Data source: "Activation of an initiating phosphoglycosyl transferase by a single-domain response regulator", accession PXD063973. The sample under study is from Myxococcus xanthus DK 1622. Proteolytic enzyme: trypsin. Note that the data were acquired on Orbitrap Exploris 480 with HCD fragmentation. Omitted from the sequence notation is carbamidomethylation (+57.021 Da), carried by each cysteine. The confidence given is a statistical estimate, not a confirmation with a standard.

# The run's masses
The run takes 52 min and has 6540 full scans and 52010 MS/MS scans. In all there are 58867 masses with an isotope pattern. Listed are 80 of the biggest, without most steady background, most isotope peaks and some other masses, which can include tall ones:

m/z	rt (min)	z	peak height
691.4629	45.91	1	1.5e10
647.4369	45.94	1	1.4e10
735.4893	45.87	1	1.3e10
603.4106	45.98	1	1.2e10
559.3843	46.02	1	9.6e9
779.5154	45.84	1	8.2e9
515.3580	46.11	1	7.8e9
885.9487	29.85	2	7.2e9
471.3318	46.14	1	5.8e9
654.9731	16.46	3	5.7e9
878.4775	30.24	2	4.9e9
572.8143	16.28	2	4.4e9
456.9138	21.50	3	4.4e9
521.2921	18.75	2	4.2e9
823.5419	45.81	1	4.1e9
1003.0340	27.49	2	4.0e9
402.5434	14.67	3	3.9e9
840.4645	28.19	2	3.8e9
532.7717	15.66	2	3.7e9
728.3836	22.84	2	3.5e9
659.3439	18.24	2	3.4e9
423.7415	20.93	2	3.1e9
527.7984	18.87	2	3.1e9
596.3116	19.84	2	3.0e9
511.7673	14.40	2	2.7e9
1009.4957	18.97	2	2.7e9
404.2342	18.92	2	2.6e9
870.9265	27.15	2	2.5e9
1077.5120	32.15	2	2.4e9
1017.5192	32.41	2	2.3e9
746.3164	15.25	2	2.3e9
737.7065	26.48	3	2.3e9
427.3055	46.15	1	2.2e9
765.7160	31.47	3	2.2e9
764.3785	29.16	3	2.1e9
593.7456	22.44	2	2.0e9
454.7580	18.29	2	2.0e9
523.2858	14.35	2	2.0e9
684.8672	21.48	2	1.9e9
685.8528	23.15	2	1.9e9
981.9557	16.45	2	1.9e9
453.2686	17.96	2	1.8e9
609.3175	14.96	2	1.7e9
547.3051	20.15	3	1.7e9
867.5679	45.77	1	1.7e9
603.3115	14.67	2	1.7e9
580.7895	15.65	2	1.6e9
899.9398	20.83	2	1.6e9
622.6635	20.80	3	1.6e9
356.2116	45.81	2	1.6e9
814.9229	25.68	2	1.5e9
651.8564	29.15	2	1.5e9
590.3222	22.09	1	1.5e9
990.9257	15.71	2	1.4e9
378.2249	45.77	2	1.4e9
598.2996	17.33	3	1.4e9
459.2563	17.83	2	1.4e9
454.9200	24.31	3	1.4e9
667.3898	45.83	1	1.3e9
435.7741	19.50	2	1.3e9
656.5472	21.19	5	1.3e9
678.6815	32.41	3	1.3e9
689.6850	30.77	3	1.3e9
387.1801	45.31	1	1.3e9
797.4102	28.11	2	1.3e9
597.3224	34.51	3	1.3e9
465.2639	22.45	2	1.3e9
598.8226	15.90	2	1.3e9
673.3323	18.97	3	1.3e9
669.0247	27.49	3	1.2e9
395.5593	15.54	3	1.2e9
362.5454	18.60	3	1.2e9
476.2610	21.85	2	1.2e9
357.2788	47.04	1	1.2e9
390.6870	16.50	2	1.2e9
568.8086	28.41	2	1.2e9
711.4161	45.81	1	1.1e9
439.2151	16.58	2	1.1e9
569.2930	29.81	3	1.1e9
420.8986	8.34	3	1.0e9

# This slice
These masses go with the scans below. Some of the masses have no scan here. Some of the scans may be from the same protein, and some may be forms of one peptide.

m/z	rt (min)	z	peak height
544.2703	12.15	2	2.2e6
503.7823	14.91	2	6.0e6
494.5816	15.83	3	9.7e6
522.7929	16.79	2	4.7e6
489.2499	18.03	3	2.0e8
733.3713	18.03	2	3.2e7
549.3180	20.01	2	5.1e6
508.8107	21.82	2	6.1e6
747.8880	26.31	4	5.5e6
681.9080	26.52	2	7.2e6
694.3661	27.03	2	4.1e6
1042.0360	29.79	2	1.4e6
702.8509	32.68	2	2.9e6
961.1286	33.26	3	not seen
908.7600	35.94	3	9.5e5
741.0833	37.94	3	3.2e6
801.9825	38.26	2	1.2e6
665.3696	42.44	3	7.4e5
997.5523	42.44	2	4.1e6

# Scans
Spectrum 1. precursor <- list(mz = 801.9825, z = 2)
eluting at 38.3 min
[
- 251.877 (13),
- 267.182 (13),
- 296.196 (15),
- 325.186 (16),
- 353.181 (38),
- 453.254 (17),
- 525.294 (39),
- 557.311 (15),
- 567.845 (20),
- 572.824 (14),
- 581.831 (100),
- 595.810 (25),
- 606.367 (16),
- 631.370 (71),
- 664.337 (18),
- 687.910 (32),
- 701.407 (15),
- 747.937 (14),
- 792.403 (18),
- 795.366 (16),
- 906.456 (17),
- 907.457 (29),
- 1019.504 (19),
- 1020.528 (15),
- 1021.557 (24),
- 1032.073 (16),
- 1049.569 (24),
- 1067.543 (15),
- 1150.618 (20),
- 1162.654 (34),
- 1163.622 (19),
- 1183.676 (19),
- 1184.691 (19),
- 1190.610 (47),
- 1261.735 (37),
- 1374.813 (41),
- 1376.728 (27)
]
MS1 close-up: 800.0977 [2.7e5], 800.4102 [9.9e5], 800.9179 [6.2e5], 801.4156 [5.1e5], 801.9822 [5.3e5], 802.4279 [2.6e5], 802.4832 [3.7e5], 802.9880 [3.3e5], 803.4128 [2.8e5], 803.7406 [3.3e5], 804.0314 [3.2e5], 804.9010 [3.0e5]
Labelled peaks:
557.311  b(5)
1049.569  b(10)
525.294  b(10) 2+
1162.654  b(11) +I
581.831  b(11) 2+
1261.735  b(12) +V
631.370  b(12) 2+
1374.813  b(13) +L
687.910  b(13) 2+
453.254  b(4)-NH3
572.824  b(11)-H2O 2+
Sequence: ARELSPQGPIIVLLP
Match probability: 70%
Protein: Response regulator (MXAN_4260, Q1D4I8), if the peptide is right

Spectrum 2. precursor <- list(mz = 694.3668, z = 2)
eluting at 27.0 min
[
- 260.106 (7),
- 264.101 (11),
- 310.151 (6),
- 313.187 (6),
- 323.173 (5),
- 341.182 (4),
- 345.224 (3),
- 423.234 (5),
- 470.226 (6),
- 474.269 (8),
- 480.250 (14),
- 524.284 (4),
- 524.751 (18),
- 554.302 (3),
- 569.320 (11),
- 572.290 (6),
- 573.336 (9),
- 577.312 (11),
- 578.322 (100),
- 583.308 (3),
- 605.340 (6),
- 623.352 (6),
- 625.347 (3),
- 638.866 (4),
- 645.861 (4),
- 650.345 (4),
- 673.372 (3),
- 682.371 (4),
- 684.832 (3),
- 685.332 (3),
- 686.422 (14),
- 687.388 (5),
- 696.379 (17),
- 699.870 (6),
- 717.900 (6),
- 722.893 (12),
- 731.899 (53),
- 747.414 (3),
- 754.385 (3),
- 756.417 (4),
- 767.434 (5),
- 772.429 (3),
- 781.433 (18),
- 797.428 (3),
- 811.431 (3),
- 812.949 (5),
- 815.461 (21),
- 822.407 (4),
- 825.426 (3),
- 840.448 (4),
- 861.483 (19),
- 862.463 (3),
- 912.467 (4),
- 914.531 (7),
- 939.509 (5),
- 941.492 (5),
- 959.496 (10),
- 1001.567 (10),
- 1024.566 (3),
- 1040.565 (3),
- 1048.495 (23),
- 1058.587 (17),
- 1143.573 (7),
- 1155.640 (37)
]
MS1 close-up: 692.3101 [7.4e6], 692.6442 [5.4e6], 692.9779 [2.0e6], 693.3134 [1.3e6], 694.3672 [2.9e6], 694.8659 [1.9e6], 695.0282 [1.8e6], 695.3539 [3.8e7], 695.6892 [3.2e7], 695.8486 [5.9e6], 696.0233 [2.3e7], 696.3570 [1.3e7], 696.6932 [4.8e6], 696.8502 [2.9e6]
Labelled peaks:
345.224  y(3) +AVR
474.269  y(4) +E
573.336  y(5) +V
686.422  y(6) +L
815.461  y(7) +E
914.531  y(8) +V
1001.567  y(9) +S
1058.587  y(10) +G
1155.640  y(11) +P
578.322  y(11) 2+
1040.565  y(10)-H2O
569.320  y(11)-H2O 2+
341.182  int(PGSV)
470.226  int(PGSVE)
583.308  int(PGSVEL)
Sequence: TMPGSVELVEAVR
Match probability: 99%
Protein: GNAT family N-acetyltransferase (MXAN_0316, Q1DFH7)
Probably co-isolated: IGAVHSVVFGGFSAEALHER (3+, m/z 695.03): y(4) 554.302, y(5) 625.347, y(6) 754.385, y(7) 825.426, b(11) 1024.566

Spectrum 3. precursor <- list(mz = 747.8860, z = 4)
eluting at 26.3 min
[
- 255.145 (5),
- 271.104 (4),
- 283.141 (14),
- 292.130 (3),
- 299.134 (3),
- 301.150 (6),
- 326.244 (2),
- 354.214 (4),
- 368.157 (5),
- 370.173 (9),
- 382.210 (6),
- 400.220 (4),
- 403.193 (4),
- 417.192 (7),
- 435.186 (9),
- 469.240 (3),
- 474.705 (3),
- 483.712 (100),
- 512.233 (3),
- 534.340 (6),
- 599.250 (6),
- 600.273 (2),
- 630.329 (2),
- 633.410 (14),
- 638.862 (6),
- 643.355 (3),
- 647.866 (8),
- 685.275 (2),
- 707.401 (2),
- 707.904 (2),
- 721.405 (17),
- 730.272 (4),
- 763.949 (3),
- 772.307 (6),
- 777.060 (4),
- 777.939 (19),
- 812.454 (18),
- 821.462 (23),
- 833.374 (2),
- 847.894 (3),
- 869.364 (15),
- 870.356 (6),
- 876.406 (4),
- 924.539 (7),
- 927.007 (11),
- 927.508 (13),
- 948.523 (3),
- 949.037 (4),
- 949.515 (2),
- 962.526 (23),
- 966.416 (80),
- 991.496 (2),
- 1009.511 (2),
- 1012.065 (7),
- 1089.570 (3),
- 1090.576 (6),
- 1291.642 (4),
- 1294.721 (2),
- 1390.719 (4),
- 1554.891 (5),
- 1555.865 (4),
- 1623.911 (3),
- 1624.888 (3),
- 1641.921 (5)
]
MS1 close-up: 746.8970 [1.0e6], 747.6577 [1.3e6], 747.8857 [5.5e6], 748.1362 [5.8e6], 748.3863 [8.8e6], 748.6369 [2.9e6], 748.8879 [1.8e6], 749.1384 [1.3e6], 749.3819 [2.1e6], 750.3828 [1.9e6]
Labelled peaks:
271.104  y(2) +HD
368.157  y(3) +P
685.275  y(6) +TES
772.307  y(7) +S
869.364  y(8) +P
435.186  y(8) 2+
966.416  y(9) +P
483.712  y(9) 2+
847.894  y(17) 2+
326.244  b(3) +VLL
534.340  b(5) +AH
633.410  b(6) +V
924.539  b(9) +PGH
1294.721  b(13)
647.866  b(13) 2+
721.405  b(14) 2+ +F
1554.891  b(15) +I
777.939  b(15) 2+
1641.921  b(16) +S
821.462  b(16) 2+
927.007  b(19) 2+ +PGG
962.526  b(20) 2+ +A
1012.065  b(21) 2+ +V
707.401  b(22) 3+ +P
474.705  y(9)-H2O 2+
638.862  b(13)-H2O 2+
1623.911  b(16)-H2O
812.454  b(16)-H2O 2+
283.141  int(PGGA)
299.134  int(SPGG)
382.210  int(PGGAV)
512.233  int(PPSTE)
927.508  b(19) 2+ 13C
Sequence: VLLAHVPGHPSSVFISPGGAVPPSTESPHD
Match probability: 99%
Protein: Response regulator (MXAN_4260, Q1D4I8)

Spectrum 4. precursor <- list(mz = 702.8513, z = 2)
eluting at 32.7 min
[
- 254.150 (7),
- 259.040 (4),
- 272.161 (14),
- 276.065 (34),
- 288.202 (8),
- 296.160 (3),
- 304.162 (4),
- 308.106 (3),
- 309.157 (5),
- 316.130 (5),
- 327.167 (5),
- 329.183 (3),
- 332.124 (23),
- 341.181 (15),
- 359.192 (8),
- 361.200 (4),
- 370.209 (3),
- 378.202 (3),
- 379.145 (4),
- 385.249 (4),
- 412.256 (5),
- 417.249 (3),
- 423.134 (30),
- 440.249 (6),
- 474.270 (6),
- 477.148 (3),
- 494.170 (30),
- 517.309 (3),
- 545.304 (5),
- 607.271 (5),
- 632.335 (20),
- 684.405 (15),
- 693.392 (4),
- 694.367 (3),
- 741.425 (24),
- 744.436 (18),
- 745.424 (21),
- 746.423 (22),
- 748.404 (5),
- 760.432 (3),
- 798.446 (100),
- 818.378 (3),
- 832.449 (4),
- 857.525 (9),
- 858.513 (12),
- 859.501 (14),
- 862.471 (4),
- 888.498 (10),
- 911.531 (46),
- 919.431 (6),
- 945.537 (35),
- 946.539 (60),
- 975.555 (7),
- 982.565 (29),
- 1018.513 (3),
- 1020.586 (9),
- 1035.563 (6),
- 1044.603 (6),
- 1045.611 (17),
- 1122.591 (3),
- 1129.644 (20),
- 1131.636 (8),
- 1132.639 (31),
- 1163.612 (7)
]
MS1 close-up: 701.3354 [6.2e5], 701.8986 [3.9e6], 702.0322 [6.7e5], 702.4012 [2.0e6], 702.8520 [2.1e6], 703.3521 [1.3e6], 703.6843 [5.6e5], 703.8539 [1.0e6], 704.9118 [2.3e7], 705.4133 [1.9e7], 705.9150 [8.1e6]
Labelled peaks:
288.202  y(2) +LR
417.249  y(3) +E
474.270  y(4) +G
684.405  y(6) +PL
741.425  y(7) +G
798.446  y(8) +G
911.531  y(9) +L
982.565  y(10) +A
1129.644  y(11) +F
276.065  b(2) +DC
423.134  b(3) +F
494.170  b(4) +A
308.106  int(CF)
379.145  int(CFA)
Sequence: DCFALGGPLGELR
Match probability: 99%
Protein: Response regulator (MXAN_4260, Q1D4I8)
Probably co-isolated: TGLSVSLLSQIER (2+, m/z 701.90): b(3) 272.161, y(2) 304.162, b(4) 359.192, y(4) 545.304, y(5) 632.335, y(6) 745.424, y(8) 945.537, y(9) 1044.603, y(10) 1131.636

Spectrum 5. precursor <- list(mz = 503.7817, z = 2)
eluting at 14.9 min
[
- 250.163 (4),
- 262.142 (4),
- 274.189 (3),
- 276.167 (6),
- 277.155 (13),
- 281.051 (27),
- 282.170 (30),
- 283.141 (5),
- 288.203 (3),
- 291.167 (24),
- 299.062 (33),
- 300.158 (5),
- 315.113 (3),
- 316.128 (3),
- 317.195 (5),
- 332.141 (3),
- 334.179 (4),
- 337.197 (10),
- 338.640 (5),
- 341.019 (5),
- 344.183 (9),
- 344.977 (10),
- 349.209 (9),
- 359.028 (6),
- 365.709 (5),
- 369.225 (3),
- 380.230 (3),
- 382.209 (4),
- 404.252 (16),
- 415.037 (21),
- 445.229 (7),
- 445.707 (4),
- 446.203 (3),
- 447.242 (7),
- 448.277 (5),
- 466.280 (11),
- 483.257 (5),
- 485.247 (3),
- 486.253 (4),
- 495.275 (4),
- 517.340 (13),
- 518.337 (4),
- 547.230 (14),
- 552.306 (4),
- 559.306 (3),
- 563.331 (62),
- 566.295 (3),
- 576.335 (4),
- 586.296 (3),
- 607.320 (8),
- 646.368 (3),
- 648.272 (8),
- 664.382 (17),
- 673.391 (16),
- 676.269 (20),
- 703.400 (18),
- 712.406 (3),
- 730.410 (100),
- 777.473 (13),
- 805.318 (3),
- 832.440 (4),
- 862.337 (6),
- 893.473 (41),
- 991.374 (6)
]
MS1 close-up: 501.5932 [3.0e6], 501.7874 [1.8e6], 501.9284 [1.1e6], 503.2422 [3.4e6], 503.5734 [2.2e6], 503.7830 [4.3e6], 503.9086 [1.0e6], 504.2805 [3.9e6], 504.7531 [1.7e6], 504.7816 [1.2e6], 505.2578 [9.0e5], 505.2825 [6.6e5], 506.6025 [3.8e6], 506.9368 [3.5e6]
Labelled peaks:
349.209  y(3) +TTK
448.277  y(4) +V
576.335  y(5) +Q
673.391  y(6) +P
337.197  y(6) 2+
730.410  y(7) +G
365.709  y(7) 2+
893.473  y(8) +Y
447.242  y(8) 2+
277.155  b(2) +IY
334.179  b(3) +G
559.306  y(5)-NH3
712.406  y(7)-H2O
495.275  precursor-NH3 2+
283.141  int(GPQ)
382.209  int(GPQV)
446.203  int(YGPQ)
Sequence: IYGPQVTTK
Match probability: 99%
Protein: inorganic diphosphatase (ppa, Q1D0V7)

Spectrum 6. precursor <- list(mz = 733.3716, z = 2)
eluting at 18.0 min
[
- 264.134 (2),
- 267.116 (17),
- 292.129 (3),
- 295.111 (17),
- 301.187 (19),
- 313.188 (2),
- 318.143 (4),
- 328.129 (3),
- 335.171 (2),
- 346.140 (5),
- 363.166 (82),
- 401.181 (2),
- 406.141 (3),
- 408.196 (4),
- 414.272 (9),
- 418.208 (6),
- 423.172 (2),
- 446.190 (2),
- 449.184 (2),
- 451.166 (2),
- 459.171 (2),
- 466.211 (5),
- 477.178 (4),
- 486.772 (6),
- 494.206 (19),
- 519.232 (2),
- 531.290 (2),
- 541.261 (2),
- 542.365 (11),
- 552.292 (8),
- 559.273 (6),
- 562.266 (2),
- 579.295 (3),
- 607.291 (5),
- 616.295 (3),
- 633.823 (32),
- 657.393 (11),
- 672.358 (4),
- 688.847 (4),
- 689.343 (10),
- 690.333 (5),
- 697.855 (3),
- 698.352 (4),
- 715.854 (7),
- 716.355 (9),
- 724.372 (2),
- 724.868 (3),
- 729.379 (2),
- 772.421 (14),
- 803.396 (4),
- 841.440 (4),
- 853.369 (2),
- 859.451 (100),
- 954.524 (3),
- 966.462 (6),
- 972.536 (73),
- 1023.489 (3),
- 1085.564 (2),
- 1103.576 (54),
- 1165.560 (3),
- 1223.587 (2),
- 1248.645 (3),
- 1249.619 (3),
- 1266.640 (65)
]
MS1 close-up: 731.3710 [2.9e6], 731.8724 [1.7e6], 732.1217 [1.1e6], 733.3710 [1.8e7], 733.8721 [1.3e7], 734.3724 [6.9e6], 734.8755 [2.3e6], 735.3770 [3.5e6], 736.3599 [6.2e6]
Labelled peaks:
301.187  y(3) +GPK
414.272  y(4) +I
542.365  y(5) +K
657.393  y(6) +D
772.421  y(7) +D
859.451  y(8) +S
972.536  y(9) +I
486.772  y(9) 2+
1103.576  y(10) +M
552.292  y(10) 2+
1266.640  y(11) +Y
633.823  y(11) 2+
697.855  y(12) 2+ +Q
363.166  b(3) +AQY
494.206  b(4) +M
607.291  b(5) +I
1165.560  b(10)
841.440  y(8)-H2O
954.524  y(9)-H2O
1085.564  y(10)-H2O
1249.619  y(11)-NH3
688.847  y(12)-H2O 2+
689.343  y(12)-NH3 2+
346.140  b(3)-NH3
477.178  b(4)-NH3
335.171  a(3)
466.211  a(4)
579.295  a(5)
724.372  precursor-H2O 2+
264.134  int(QY-CO)
267.116  int(YM-CO)
292.129  int(QY)
295.111  int(YM)
408.196  int(YMI)
423.172  int(QYM)
446.190  int(SDDK)
698.352  y(12) 2+ 13C
724.868  precursor-H2O 2+ 13C
Sequence: AQYMISDDKIGPK
Match probability: 99%
Protein: Adventurous gliding motility protein AgmX (agmX, Q1D2V2)

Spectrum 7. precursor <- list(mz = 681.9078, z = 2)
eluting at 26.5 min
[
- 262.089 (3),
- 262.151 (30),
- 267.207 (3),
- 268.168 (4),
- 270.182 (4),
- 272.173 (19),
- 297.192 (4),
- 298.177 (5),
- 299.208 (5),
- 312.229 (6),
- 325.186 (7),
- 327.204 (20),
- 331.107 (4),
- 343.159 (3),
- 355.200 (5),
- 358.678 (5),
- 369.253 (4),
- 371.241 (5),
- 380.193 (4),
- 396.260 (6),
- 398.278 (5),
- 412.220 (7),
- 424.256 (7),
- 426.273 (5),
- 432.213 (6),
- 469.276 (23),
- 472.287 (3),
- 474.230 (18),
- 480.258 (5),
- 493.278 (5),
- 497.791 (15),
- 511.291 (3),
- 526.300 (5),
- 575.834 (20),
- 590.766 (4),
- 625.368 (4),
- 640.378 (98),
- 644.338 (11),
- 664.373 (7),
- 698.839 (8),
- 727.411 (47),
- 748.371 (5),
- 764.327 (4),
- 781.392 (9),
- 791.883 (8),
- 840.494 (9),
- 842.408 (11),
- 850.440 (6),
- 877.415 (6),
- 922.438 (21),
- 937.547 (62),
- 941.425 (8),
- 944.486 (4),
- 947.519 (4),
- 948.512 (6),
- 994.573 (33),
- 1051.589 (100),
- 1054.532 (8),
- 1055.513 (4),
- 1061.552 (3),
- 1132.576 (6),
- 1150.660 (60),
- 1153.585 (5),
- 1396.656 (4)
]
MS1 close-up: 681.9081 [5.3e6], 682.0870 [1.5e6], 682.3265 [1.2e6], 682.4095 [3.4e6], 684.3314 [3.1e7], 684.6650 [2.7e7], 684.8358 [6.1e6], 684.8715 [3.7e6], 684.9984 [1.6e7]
Labelled peaks:
272.173  y(2) +PR
371.241  y(3) +V
472.287  y(4) +T
640.378  y(6) +PA
727.411  y(7) +S
840.494  y(8) +L
937.547  y(9) +P
469.276  y(9) 2+
994.573  y(10) +G
497.791  y(10) 2+
1051.589  y(11) +G
526.300  y(11) 2+
1150.660  y(12) +V
575.834  y(12) 2+
625.368  y(13) 2+ +V
312.229  b(3) +LVV
369.253  b(4) +G
426.273  b(5) +G
355.200  y(7)-H2O 2+
398.278  a(5)
268.168  int(GPL)
298.177  int(PLS)
325.186  int(GGPL)
Sequence: LVVGGPLSPATVPR
Match probability: 99%
Protein: GNAT family N-acetyltransferase (MXAN_0316, Q1DFH7)
Probably co-isolated: SLCTSVNEVICHGIPDSR (3+, m/z 681.99): y(2) 262.151, y(4) 474.230, y(6) 644.338, y(7) 781.392, y(8) 941.425, y(10) 1153.585

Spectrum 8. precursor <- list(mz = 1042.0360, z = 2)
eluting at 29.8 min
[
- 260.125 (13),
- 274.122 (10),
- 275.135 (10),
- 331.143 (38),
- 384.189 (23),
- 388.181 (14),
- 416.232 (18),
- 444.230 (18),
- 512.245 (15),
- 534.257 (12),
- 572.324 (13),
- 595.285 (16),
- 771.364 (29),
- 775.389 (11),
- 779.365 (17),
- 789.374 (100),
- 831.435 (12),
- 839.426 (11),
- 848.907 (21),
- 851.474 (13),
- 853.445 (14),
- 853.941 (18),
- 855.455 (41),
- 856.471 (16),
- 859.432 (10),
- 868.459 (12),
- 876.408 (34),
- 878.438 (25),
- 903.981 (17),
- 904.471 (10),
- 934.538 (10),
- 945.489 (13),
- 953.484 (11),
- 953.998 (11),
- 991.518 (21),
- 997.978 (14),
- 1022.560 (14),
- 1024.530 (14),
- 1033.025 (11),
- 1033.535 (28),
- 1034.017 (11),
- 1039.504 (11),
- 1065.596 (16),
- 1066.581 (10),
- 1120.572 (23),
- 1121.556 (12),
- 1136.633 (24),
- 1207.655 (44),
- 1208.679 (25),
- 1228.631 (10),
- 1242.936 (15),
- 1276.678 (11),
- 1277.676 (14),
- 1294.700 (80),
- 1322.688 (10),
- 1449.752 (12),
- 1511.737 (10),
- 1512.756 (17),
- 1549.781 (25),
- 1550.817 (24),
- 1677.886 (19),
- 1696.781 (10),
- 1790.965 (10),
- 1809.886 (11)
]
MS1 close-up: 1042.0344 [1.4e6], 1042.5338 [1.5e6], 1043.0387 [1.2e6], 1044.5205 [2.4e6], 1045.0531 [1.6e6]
Labelled peaks:
534.257  y(6)
789.374  y(9) +PGT
876.408  y(10) +S
1228.631  y(14)
1511.737  y(16) +PW
274.122  b(2) +IC
331.143  b(3) +G
444.230  b(4) +L
572.324  b(5) +K
855.455  b(7) +PW
1065.596  b(9) +PL
1136.633  b(10) +A
1207.655  b(11) +A
1294.700  b(12) +S
1677.886  b(16)
953.998  b(19) 2+ +GAT
260.125  y(3)-H2O
388.181  y(5)-H2O
771.364  y(9)-H2O
868.459  y(18)-NH3 2+
1276.678  b(12)-H2O
1277.676  b(12)-NH3
859.432  b(17)-NH3 2+
945.489  b(19)-NH3 2+
416.232  a(4)
1033.025  precursor-H2O 2+
1033.535  precursor-NH3 2+
384.189  int(PGTQ)
512.245  int(PGTQGA)
Sequence: ICGLKPWPLAASPGTQGATGT
Match probability: 99%
Protein: GNAT family N-acetyltransferase (MXAN_0316, Q1DFH7)

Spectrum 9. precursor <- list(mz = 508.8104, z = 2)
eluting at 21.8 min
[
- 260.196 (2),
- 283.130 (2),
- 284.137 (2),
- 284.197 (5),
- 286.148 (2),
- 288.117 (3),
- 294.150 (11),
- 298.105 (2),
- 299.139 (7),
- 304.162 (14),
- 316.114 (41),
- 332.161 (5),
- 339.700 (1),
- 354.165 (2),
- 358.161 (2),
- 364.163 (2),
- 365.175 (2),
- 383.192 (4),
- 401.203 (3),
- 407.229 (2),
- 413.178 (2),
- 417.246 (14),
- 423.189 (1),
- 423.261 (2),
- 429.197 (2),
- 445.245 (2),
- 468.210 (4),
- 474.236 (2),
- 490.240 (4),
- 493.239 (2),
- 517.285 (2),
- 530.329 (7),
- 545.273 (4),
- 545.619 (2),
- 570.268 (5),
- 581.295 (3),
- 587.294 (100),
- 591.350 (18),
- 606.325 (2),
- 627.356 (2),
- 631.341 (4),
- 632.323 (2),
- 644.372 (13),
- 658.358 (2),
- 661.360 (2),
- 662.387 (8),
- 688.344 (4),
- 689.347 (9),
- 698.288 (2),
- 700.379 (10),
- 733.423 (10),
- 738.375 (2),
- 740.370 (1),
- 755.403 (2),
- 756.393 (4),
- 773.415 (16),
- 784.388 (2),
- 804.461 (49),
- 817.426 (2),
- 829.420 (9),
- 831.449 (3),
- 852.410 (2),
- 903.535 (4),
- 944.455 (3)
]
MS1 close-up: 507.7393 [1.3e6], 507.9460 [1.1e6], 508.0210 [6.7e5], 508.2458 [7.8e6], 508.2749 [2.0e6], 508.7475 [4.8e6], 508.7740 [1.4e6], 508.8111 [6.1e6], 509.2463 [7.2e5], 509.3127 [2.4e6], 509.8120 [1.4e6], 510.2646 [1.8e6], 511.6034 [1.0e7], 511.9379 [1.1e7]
Labelled peaks:
260.196  y(2) +LK
423.261  y(3) +Y
591.350  y(5) +PA
662.387  y(6) +A
733.423  y(7) +A
804.461  y(8) +A
903.535  y(9) +V
284.197  b(3) +LVA
332.161  int(PAY)
445.245  int(PAYL)
Sequence: LVAAAPAYLK
Match probability: 99%
Protein: GNAT family N-acetyltransferase (MXAN_0316, Q1DFH7)
Probably co-isolated: ADEIPWER (2+, m/z 508.25): y(2) 304.162, b(3) 316.114, b(4) 429.197, y(3) 490.240, y(4) 587.294, y(5) 700.379, y(6) 829.420

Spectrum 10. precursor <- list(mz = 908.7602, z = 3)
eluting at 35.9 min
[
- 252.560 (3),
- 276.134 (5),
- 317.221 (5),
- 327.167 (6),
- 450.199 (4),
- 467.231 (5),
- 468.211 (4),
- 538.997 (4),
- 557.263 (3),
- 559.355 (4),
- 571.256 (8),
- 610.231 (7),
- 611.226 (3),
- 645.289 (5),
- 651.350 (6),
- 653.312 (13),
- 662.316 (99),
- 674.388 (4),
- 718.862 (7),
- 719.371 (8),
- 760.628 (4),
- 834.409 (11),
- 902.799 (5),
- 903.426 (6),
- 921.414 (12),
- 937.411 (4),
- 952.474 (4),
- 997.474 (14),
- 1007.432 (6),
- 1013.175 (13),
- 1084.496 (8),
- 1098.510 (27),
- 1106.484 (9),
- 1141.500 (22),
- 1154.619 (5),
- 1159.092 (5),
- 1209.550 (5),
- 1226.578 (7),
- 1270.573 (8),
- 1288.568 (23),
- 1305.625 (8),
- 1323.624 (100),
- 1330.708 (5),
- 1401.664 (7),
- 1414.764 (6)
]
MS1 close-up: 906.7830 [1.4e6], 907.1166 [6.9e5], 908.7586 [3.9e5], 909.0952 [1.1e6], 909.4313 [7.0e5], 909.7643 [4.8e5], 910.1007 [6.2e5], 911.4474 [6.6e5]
Labelled peaks:
317.221  y(3) +VAK
559.355  y(5) +EL
834.409  y(7) +CD
997.474  y(8) +Y
1098.510  y(9) +T
1226.578  y(10) +Q
1323.624  y(11) +P
662.316  y(11) 2+
718.862  y(12) 2+ +I
450.199  b(4)
610.231  b(5) +C
921.414  b(8) +PTL
1084.496  b(9) +Y
1141.500  b(10) +G
1288.568  b(11) +F
1401.664  b(12) +I
1209.550  y(10)-NH3
1305.625  y(11)-H2O
653.312  y(11)-H2O 2+
1270.573  b(11)-H2O
327.167  int(PQT)
Sequence: FSSQCPTLYGFIPQTYCDELVAK
Match probability: 99%
Protein: inorganic diphosphatase (ppa, Q1D0V7)

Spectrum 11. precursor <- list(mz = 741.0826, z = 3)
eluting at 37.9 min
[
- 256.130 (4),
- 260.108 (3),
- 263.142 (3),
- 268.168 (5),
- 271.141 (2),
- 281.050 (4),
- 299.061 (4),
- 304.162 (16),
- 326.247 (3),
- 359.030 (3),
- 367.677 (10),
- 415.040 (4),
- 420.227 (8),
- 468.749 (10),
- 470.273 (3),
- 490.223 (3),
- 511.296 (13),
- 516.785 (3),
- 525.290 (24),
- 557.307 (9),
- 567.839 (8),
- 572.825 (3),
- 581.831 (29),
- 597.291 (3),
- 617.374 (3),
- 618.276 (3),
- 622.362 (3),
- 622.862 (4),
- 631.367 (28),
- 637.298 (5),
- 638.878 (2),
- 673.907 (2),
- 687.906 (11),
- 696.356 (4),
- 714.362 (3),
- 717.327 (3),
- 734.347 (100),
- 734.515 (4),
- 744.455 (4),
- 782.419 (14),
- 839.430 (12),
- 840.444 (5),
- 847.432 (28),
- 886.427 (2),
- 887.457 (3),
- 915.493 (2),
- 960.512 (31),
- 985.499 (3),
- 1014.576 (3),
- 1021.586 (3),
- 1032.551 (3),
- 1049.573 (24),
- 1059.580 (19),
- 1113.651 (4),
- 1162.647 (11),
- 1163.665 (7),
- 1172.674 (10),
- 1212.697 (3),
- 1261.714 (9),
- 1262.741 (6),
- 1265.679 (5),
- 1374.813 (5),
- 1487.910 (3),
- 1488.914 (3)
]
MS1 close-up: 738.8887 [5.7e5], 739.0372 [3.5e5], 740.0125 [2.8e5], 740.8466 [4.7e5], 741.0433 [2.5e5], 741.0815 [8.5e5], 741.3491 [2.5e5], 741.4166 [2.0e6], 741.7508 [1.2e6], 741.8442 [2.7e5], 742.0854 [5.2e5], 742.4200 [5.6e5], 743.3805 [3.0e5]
Labelled peaks:
304.162  y(2) +ER
490.223  y(4) +AD
637.298  y(5) +F
734.347  y(6) +P
367.677  y(6) 2+
847.432  y(7) +L
960.512  y(8) +L
1059.580  y(9) +V
1172.674  y(10) +I
470.273  b(4)
557.307  b(5) +S
782.419  b(7) +PQ
839.430  b(8) +G
420.227  b(8) 2+
468.749  b(9) 2+ +P
1049.573  b(10) +I
525.290  b(10) 2+
1162.647  b(11) +I
581.831  b(11) 2+
1261.714  b(12) +V
631.367  b(12) 2+
1374.813  b(13) +L
687.906  b(13) 2+
1487.910  b(14) +L
744.455  b(14) 2+
717.327  y(6)-NH3
1032.551  b(10)-NH3
516.785  b(10)-NH3 2+
572.825  b(11)-H2O 2+
622.362  b(12)-H2O 2+
622.862  b(12)-NH3 2+
1021.586  a(10)
268.168  int(GPI)
1488.914  b(14) 13C
Sequence: ARELSPQGPIIVLLPFADER
Match probability: 99%
Protein: Response regulator (MXAN_4260, Q1D4I8)

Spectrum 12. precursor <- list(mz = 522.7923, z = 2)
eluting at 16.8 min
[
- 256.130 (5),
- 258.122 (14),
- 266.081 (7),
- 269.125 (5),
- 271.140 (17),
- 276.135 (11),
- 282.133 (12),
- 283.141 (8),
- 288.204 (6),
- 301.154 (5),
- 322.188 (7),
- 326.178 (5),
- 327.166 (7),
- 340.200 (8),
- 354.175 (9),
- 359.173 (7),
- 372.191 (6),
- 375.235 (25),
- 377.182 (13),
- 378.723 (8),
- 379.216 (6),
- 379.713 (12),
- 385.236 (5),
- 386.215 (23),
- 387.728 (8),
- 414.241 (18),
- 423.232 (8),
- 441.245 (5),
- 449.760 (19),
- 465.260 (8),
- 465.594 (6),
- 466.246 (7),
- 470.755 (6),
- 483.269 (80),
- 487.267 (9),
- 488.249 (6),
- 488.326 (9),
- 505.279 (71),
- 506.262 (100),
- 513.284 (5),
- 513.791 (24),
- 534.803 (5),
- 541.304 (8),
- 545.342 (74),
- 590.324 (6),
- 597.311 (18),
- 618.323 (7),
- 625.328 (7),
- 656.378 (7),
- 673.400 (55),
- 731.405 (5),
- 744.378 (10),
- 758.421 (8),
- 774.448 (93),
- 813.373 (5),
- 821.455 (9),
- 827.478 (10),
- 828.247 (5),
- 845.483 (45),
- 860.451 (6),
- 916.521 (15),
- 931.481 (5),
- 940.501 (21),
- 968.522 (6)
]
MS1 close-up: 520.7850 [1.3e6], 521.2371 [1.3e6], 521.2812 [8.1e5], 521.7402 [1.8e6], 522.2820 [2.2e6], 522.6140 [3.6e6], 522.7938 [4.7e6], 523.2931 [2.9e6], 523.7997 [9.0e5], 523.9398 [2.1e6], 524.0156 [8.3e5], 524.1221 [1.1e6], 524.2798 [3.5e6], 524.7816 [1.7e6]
Labelled peaks:
288.204  y(2) +LR
375.235  y(3) +S
545.342  y(5) +GI
673.400  y(6) +Q
774.448  y(7) +T
387.728  y(7) 2+
845.483  y(8) +A
916.521  y(9) +A
271.140  b(4)
372.191  b(5) +T
656.378  y(6)-NH3
378.723  y(7)-H2O 2+
379.216  y(7)-NH3 2+
827.478  y(8)-H2O
414.241  y(8)-H2O 2+
449.760  y(9)-H2O 2+
354.175  b(5)-H2O
513.791  precursor-H2O 2+
283.141  int(ATQ-H2O)
301.154  int(ATQ)
Sequence: GAAATQGISLR
Match probability: 99%
Protein: GNAT family N-acetyltransferase (MXAN_0316, Q1DFH7)
Probably co-isolated: GGGPVEKPVFNPPNR (3+, m/z 522.28): b(4) 269.125, y(3) 386.215, y(4) 483.269, y(5) 597.311, b(7) 625.328, y(6) 744.378, b(9) 821.455, y(8) 940.501, b(10) 968.522

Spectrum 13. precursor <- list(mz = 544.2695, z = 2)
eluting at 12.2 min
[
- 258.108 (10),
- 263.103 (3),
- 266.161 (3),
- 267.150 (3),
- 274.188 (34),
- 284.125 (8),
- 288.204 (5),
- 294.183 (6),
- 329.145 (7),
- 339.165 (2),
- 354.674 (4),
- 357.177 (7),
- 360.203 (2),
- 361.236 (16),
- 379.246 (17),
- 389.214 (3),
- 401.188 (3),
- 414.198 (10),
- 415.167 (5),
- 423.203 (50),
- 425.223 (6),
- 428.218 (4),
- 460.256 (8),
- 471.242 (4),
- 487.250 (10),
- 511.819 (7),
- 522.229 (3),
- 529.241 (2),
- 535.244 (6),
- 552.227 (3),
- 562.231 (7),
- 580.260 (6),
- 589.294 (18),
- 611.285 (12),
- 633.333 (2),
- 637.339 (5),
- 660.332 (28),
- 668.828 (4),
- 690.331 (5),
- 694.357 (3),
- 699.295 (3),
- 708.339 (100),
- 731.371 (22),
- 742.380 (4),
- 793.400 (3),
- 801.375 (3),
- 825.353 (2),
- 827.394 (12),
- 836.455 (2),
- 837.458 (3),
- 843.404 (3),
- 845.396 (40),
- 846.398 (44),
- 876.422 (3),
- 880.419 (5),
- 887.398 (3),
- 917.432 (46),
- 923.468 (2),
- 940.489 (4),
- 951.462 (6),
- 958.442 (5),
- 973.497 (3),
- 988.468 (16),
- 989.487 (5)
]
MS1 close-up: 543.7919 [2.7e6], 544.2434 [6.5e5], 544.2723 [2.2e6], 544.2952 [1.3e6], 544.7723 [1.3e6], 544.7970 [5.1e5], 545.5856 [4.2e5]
Labelled peaks:
274.188  y(2) +VR
389.214  y(3) +D
460.256  y(4) +A
589.294  y(5) +E
660.332  y(6) +A
731.371  y(7) +A
846.398  y(8) +D
917.432  y(9) +A
988.468  y(10) +A
357.177  b(4)
428.218  b(5) +A
339.165  b(4)-H2O
258.108  int(AAD)
329.145  int(AADA)
Sequence: VAADAAEADVR
Match probability: 90%
Protein: Leucine--tRNA ligase (leuS, Q1D366)
Probably co-isolated: IKHPGEMFK (2+, m/z 543.79): y(2) 294.183, b(3) 379.246, y(3) 425.223, y(5) 611.285, y(6) 708.339, b(7) 793.400, y(7) 845.396, y(8) 973.497

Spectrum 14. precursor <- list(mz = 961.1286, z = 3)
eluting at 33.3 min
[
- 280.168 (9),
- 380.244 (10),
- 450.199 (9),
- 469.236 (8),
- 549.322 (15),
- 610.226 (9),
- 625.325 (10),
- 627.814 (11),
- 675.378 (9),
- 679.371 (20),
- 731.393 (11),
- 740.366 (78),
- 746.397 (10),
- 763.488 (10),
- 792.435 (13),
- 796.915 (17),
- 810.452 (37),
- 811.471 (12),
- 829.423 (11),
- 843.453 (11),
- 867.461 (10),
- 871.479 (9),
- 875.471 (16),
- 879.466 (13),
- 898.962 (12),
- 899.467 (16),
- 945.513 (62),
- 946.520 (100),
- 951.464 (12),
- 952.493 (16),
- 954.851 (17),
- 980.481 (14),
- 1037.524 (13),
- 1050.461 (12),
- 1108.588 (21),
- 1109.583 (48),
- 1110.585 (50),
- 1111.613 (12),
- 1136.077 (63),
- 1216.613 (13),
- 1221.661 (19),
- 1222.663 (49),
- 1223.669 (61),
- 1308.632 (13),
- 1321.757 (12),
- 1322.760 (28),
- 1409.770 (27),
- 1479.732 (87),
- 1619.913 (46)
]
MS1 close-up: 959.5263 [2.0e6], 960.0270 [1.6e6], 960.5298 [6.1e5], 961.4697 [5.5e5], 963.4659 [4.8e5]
Labelled peaks:
627.814  y(10) 2+
1479.732  y(12) +PQ
740.366  y(12) 2+
796.915  y(13) 2+ +I
898.962  y(15) 2+ +GF
980.481  y(16) 2+ +Y
1136.077  y(19) 2+ +PTL
450.199  b(4)
610.226  b(5) +C
899.467  y(15) 2+ 13C
Sequence: FSSQCPTLYGFIPQTYCDELVAKR with an M+1 precursor
Match probability: 90%
Protein: inorganic diphosphatase (ppa, Q1D0V7)

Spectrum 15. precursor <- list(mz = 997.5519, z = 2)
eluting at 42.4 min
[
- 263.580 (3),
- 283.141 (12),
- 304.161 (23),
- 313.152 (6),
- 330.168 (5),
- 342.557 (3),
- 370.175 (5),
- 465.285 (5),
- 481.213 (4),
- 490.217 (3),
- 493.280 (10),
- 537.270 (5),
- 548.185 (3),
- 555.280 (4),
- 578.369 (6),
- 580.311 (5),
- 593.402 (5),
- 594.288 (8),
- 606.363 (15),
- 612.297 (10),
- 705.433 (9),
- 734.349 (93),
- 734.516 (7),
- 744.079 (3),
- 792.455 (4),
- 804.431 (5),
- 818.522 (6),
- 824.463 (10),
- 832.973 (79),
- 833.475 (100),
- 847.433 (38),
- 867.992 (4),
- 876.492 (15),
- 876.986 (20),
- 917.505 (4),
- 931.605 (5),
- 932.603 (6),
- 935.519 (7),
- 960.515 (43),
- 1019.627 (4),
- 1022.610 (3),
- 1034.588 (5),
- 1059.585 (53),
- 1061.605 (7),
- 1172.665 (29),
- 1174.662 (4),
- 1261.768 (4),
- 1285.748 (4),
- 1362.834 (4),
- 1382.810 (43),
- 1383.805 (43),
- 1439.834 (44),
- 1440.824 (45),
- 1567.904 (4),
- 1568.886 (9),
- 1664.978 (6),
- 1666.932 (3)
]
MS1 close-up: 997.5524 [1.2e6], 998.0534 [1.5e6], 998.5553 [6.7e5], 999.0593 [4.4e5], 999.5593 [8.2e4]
Relative to scan 11, this peptide measures about 227.14 Da lighter. Recurring here: that scan's y(2), y(6), y(7), y(8), y(9) and y(10). Moved by the same mass: scan 11's b(5) to 330.168 (b(3) here), b(7) to 555.280 (b(5) here), b(8) to 612.297 (b(6) here), b(11) to 935.519 (b(9) here), b(12) to 1034.588 (b(10) here).
Labelled peaks:
304.161  y(2) +ER
734.349  y(6)
847.433  y(7) +L
960.515  y(8) +L
1059.585  y(9) +V
1172.665  y(10) +I
1285.748  y(11) +I
1382.810  y(12) +P
1439.834  y(13) +G
1567.904  y(14) +Q
832.973  y(15) 2+ +P
876.492  y(16) 2+ +S
330.168  b(3) +ELS
555.280  b(5) +PQ
612.297  b(6) +G
935.519  b(9) +PII
1034.588  b(10) +V
824.463  y(15)-NH3 2+
537.270  b(5)-H2O
594.288  b(6)-H2O
804.431  b(8)-H2O
917.505  b(9)-H2O
283.141  int(PQG)
313.152  int(SPQ)
370.175  int(SPQG)
493.280  int(PQGPI)
606.363  int(PQGPII)
833.475  y(15) 2+ 13C
876.986  y(16) 2+ 13C
1383.805  y(12) 13C
Sequence: ELSPQGPIIVLLPFADER
Match probability: 99%
Protein: Response regulator (MXAN_4260, Q1D4I8)

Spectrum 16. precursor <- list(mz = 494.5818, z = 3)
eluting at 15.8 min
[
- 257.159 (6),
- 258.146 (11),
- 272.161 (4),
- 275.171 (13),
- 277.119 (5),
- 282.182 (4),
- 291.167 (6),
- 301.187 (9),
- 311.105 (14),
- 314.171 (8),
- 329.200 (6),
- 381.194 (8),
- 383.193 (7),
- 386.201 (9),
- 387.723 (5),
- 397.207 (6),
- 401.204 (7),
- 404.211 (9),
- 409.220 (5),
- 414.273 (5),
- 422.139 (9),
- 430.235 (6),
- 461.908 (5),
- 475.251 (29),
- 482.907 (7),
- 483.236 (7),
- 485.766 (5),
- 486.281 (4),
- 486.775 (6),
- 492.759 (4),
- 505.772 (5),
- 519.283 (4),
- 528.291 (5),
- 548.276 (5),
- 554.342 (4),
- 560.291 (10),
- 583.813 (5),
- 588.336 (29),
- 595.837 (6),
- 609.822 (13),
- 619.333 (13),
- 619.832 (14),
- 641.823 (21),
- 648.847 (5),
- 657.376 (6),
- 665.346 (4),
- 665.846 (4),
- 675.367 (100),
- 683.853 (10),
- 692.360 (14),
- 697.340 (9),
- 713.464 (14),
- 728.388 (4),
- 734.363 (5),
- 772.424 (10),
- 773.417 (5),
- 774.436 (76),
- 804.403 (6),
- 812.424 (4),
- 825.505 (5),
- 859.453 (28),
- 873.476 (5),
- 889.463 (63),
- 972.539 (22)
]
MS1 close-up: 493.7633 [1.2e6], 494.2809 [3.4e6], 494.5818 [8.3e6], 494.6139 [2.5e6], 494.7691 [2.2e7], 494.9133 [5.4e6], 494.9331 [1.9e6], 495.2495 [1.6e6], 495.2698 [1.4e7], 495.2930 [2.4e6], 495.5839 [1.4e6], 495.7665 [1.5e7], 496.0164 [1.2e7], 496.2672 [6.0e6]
Compared with scan 6, this peptide measures about 15.99 Da heavier. Shared peaks include scan 6's y(3), y(4), y(7), y(8), y(9) and y(9) 2+. Shifted by that mass, divided by the ion's charge: scan 6's y(10) 2+ to 560.291, y(11) 2+ to 641.823.
Labelled peaks:
301.187  y(3) +GPK
414.273  y(4) +I
329.200  y(6) 2+ +DK
772.424  y(7) +D
859.453  y(8) +S
430.235  y(8) 2+
972.539  y(9) +I
486.775  y(9) 2+
560.291  y(10) 2+ +M(ox)
641.823  y(11) 2+ +Y
528.291  y(10)-CH4SO 2+
609.822  y(11)-CH4SO 2+
697.340  y(12)-NH3 2+
Sequence: AQYM(ox)ISDDKIGPK
Match probability: 99%
Protein: Adventurous gliding motility protein AgmX (agmX, Q1D2V2)

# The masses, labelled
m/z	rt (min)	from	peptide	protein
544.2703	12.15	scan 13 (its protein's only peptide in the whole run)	VAADAAEADVR	leuS (rests on one peptide)
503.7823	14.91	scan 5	IYGPQVTTK	ppa
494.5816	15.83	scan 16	AQYM(ox)ISDDKIGPK	agmX
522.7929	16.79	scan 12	GAAATQGISLR	GNAT family N-acetyltransferase (Q1DFH7)
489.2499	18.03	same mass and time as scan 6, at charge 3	AQYMISDDKIGPK	agmX
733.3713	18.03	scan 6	AQYMISDDKIGPK	agmX
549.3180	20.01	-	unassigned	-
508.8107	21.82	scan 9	LVAAAPAYLK	GNAT family N-acetyltransferase (Q1DFH7)
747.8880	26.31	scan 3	VLLAHVPGHPSSVFISPGGAVPPSTESPHD	Response regulator (Q1D4I8)
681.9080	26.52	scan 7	LVVGGPLSPATVPR	GNAT family N-acetyltransferase (Q1DFH7)
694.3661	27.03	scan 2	TMPGSVELVEAVR	GNAT family N-acetyltransferase (Q1DFH7)
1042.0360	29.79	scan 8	ICGLKPWPLAASPGTQGATGT	GNAT family N-acetyltransferase (Q1DFH7)
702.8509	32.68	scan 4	DCFALGGPLGELR	Response regulator (Q1D4I8)
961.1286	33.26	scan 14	FSSQCPTLYGFIPQTYCDELVAKR with an M+1 precursor	ppa
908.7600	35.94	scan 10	FSSQCPTLYGFIPQTYCDELVAK	ppa
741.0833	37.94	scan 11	ARELSPQGPIIVLLPFADER	Response regulator (Q1D4I8)
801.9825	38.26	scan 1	ARELSPQGPIIVLLP (uncertain)	Response regulator (Q1D4I8), if the peptide is right
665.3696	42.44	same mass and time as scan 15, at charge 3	ELSPQGPIIVLLPFADER	Response regulator (Q1D4I8)
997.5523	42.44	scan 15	ELSPQGPIIVLLPFADER	Response regulator (Q1D4I8)

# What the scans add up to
- Scans 2, 7, 8, 9 and 12: 5 peptides of GNAT family N-acetyltransferase (MXAN_0316, Q1DFH7). These scans cover residues 68-77, 105-118, 206-216, 260-272 and 379-399 of its 399 residues.
- Scans 3, 4, 11 and 15: 4 peptides of Response regulator (MXAN_4260, Q1D4I8). These scans cover residues 63-82, 94-106 and 108-137 of its 137 residues. Scan 1 may belong here too.
- Scans 5, 10 and 14: 3 peptides of inorganic diphosphatase (ppa, Q1D0V7). These scans cover residues 58-81 and 205-213 of its 245 residues.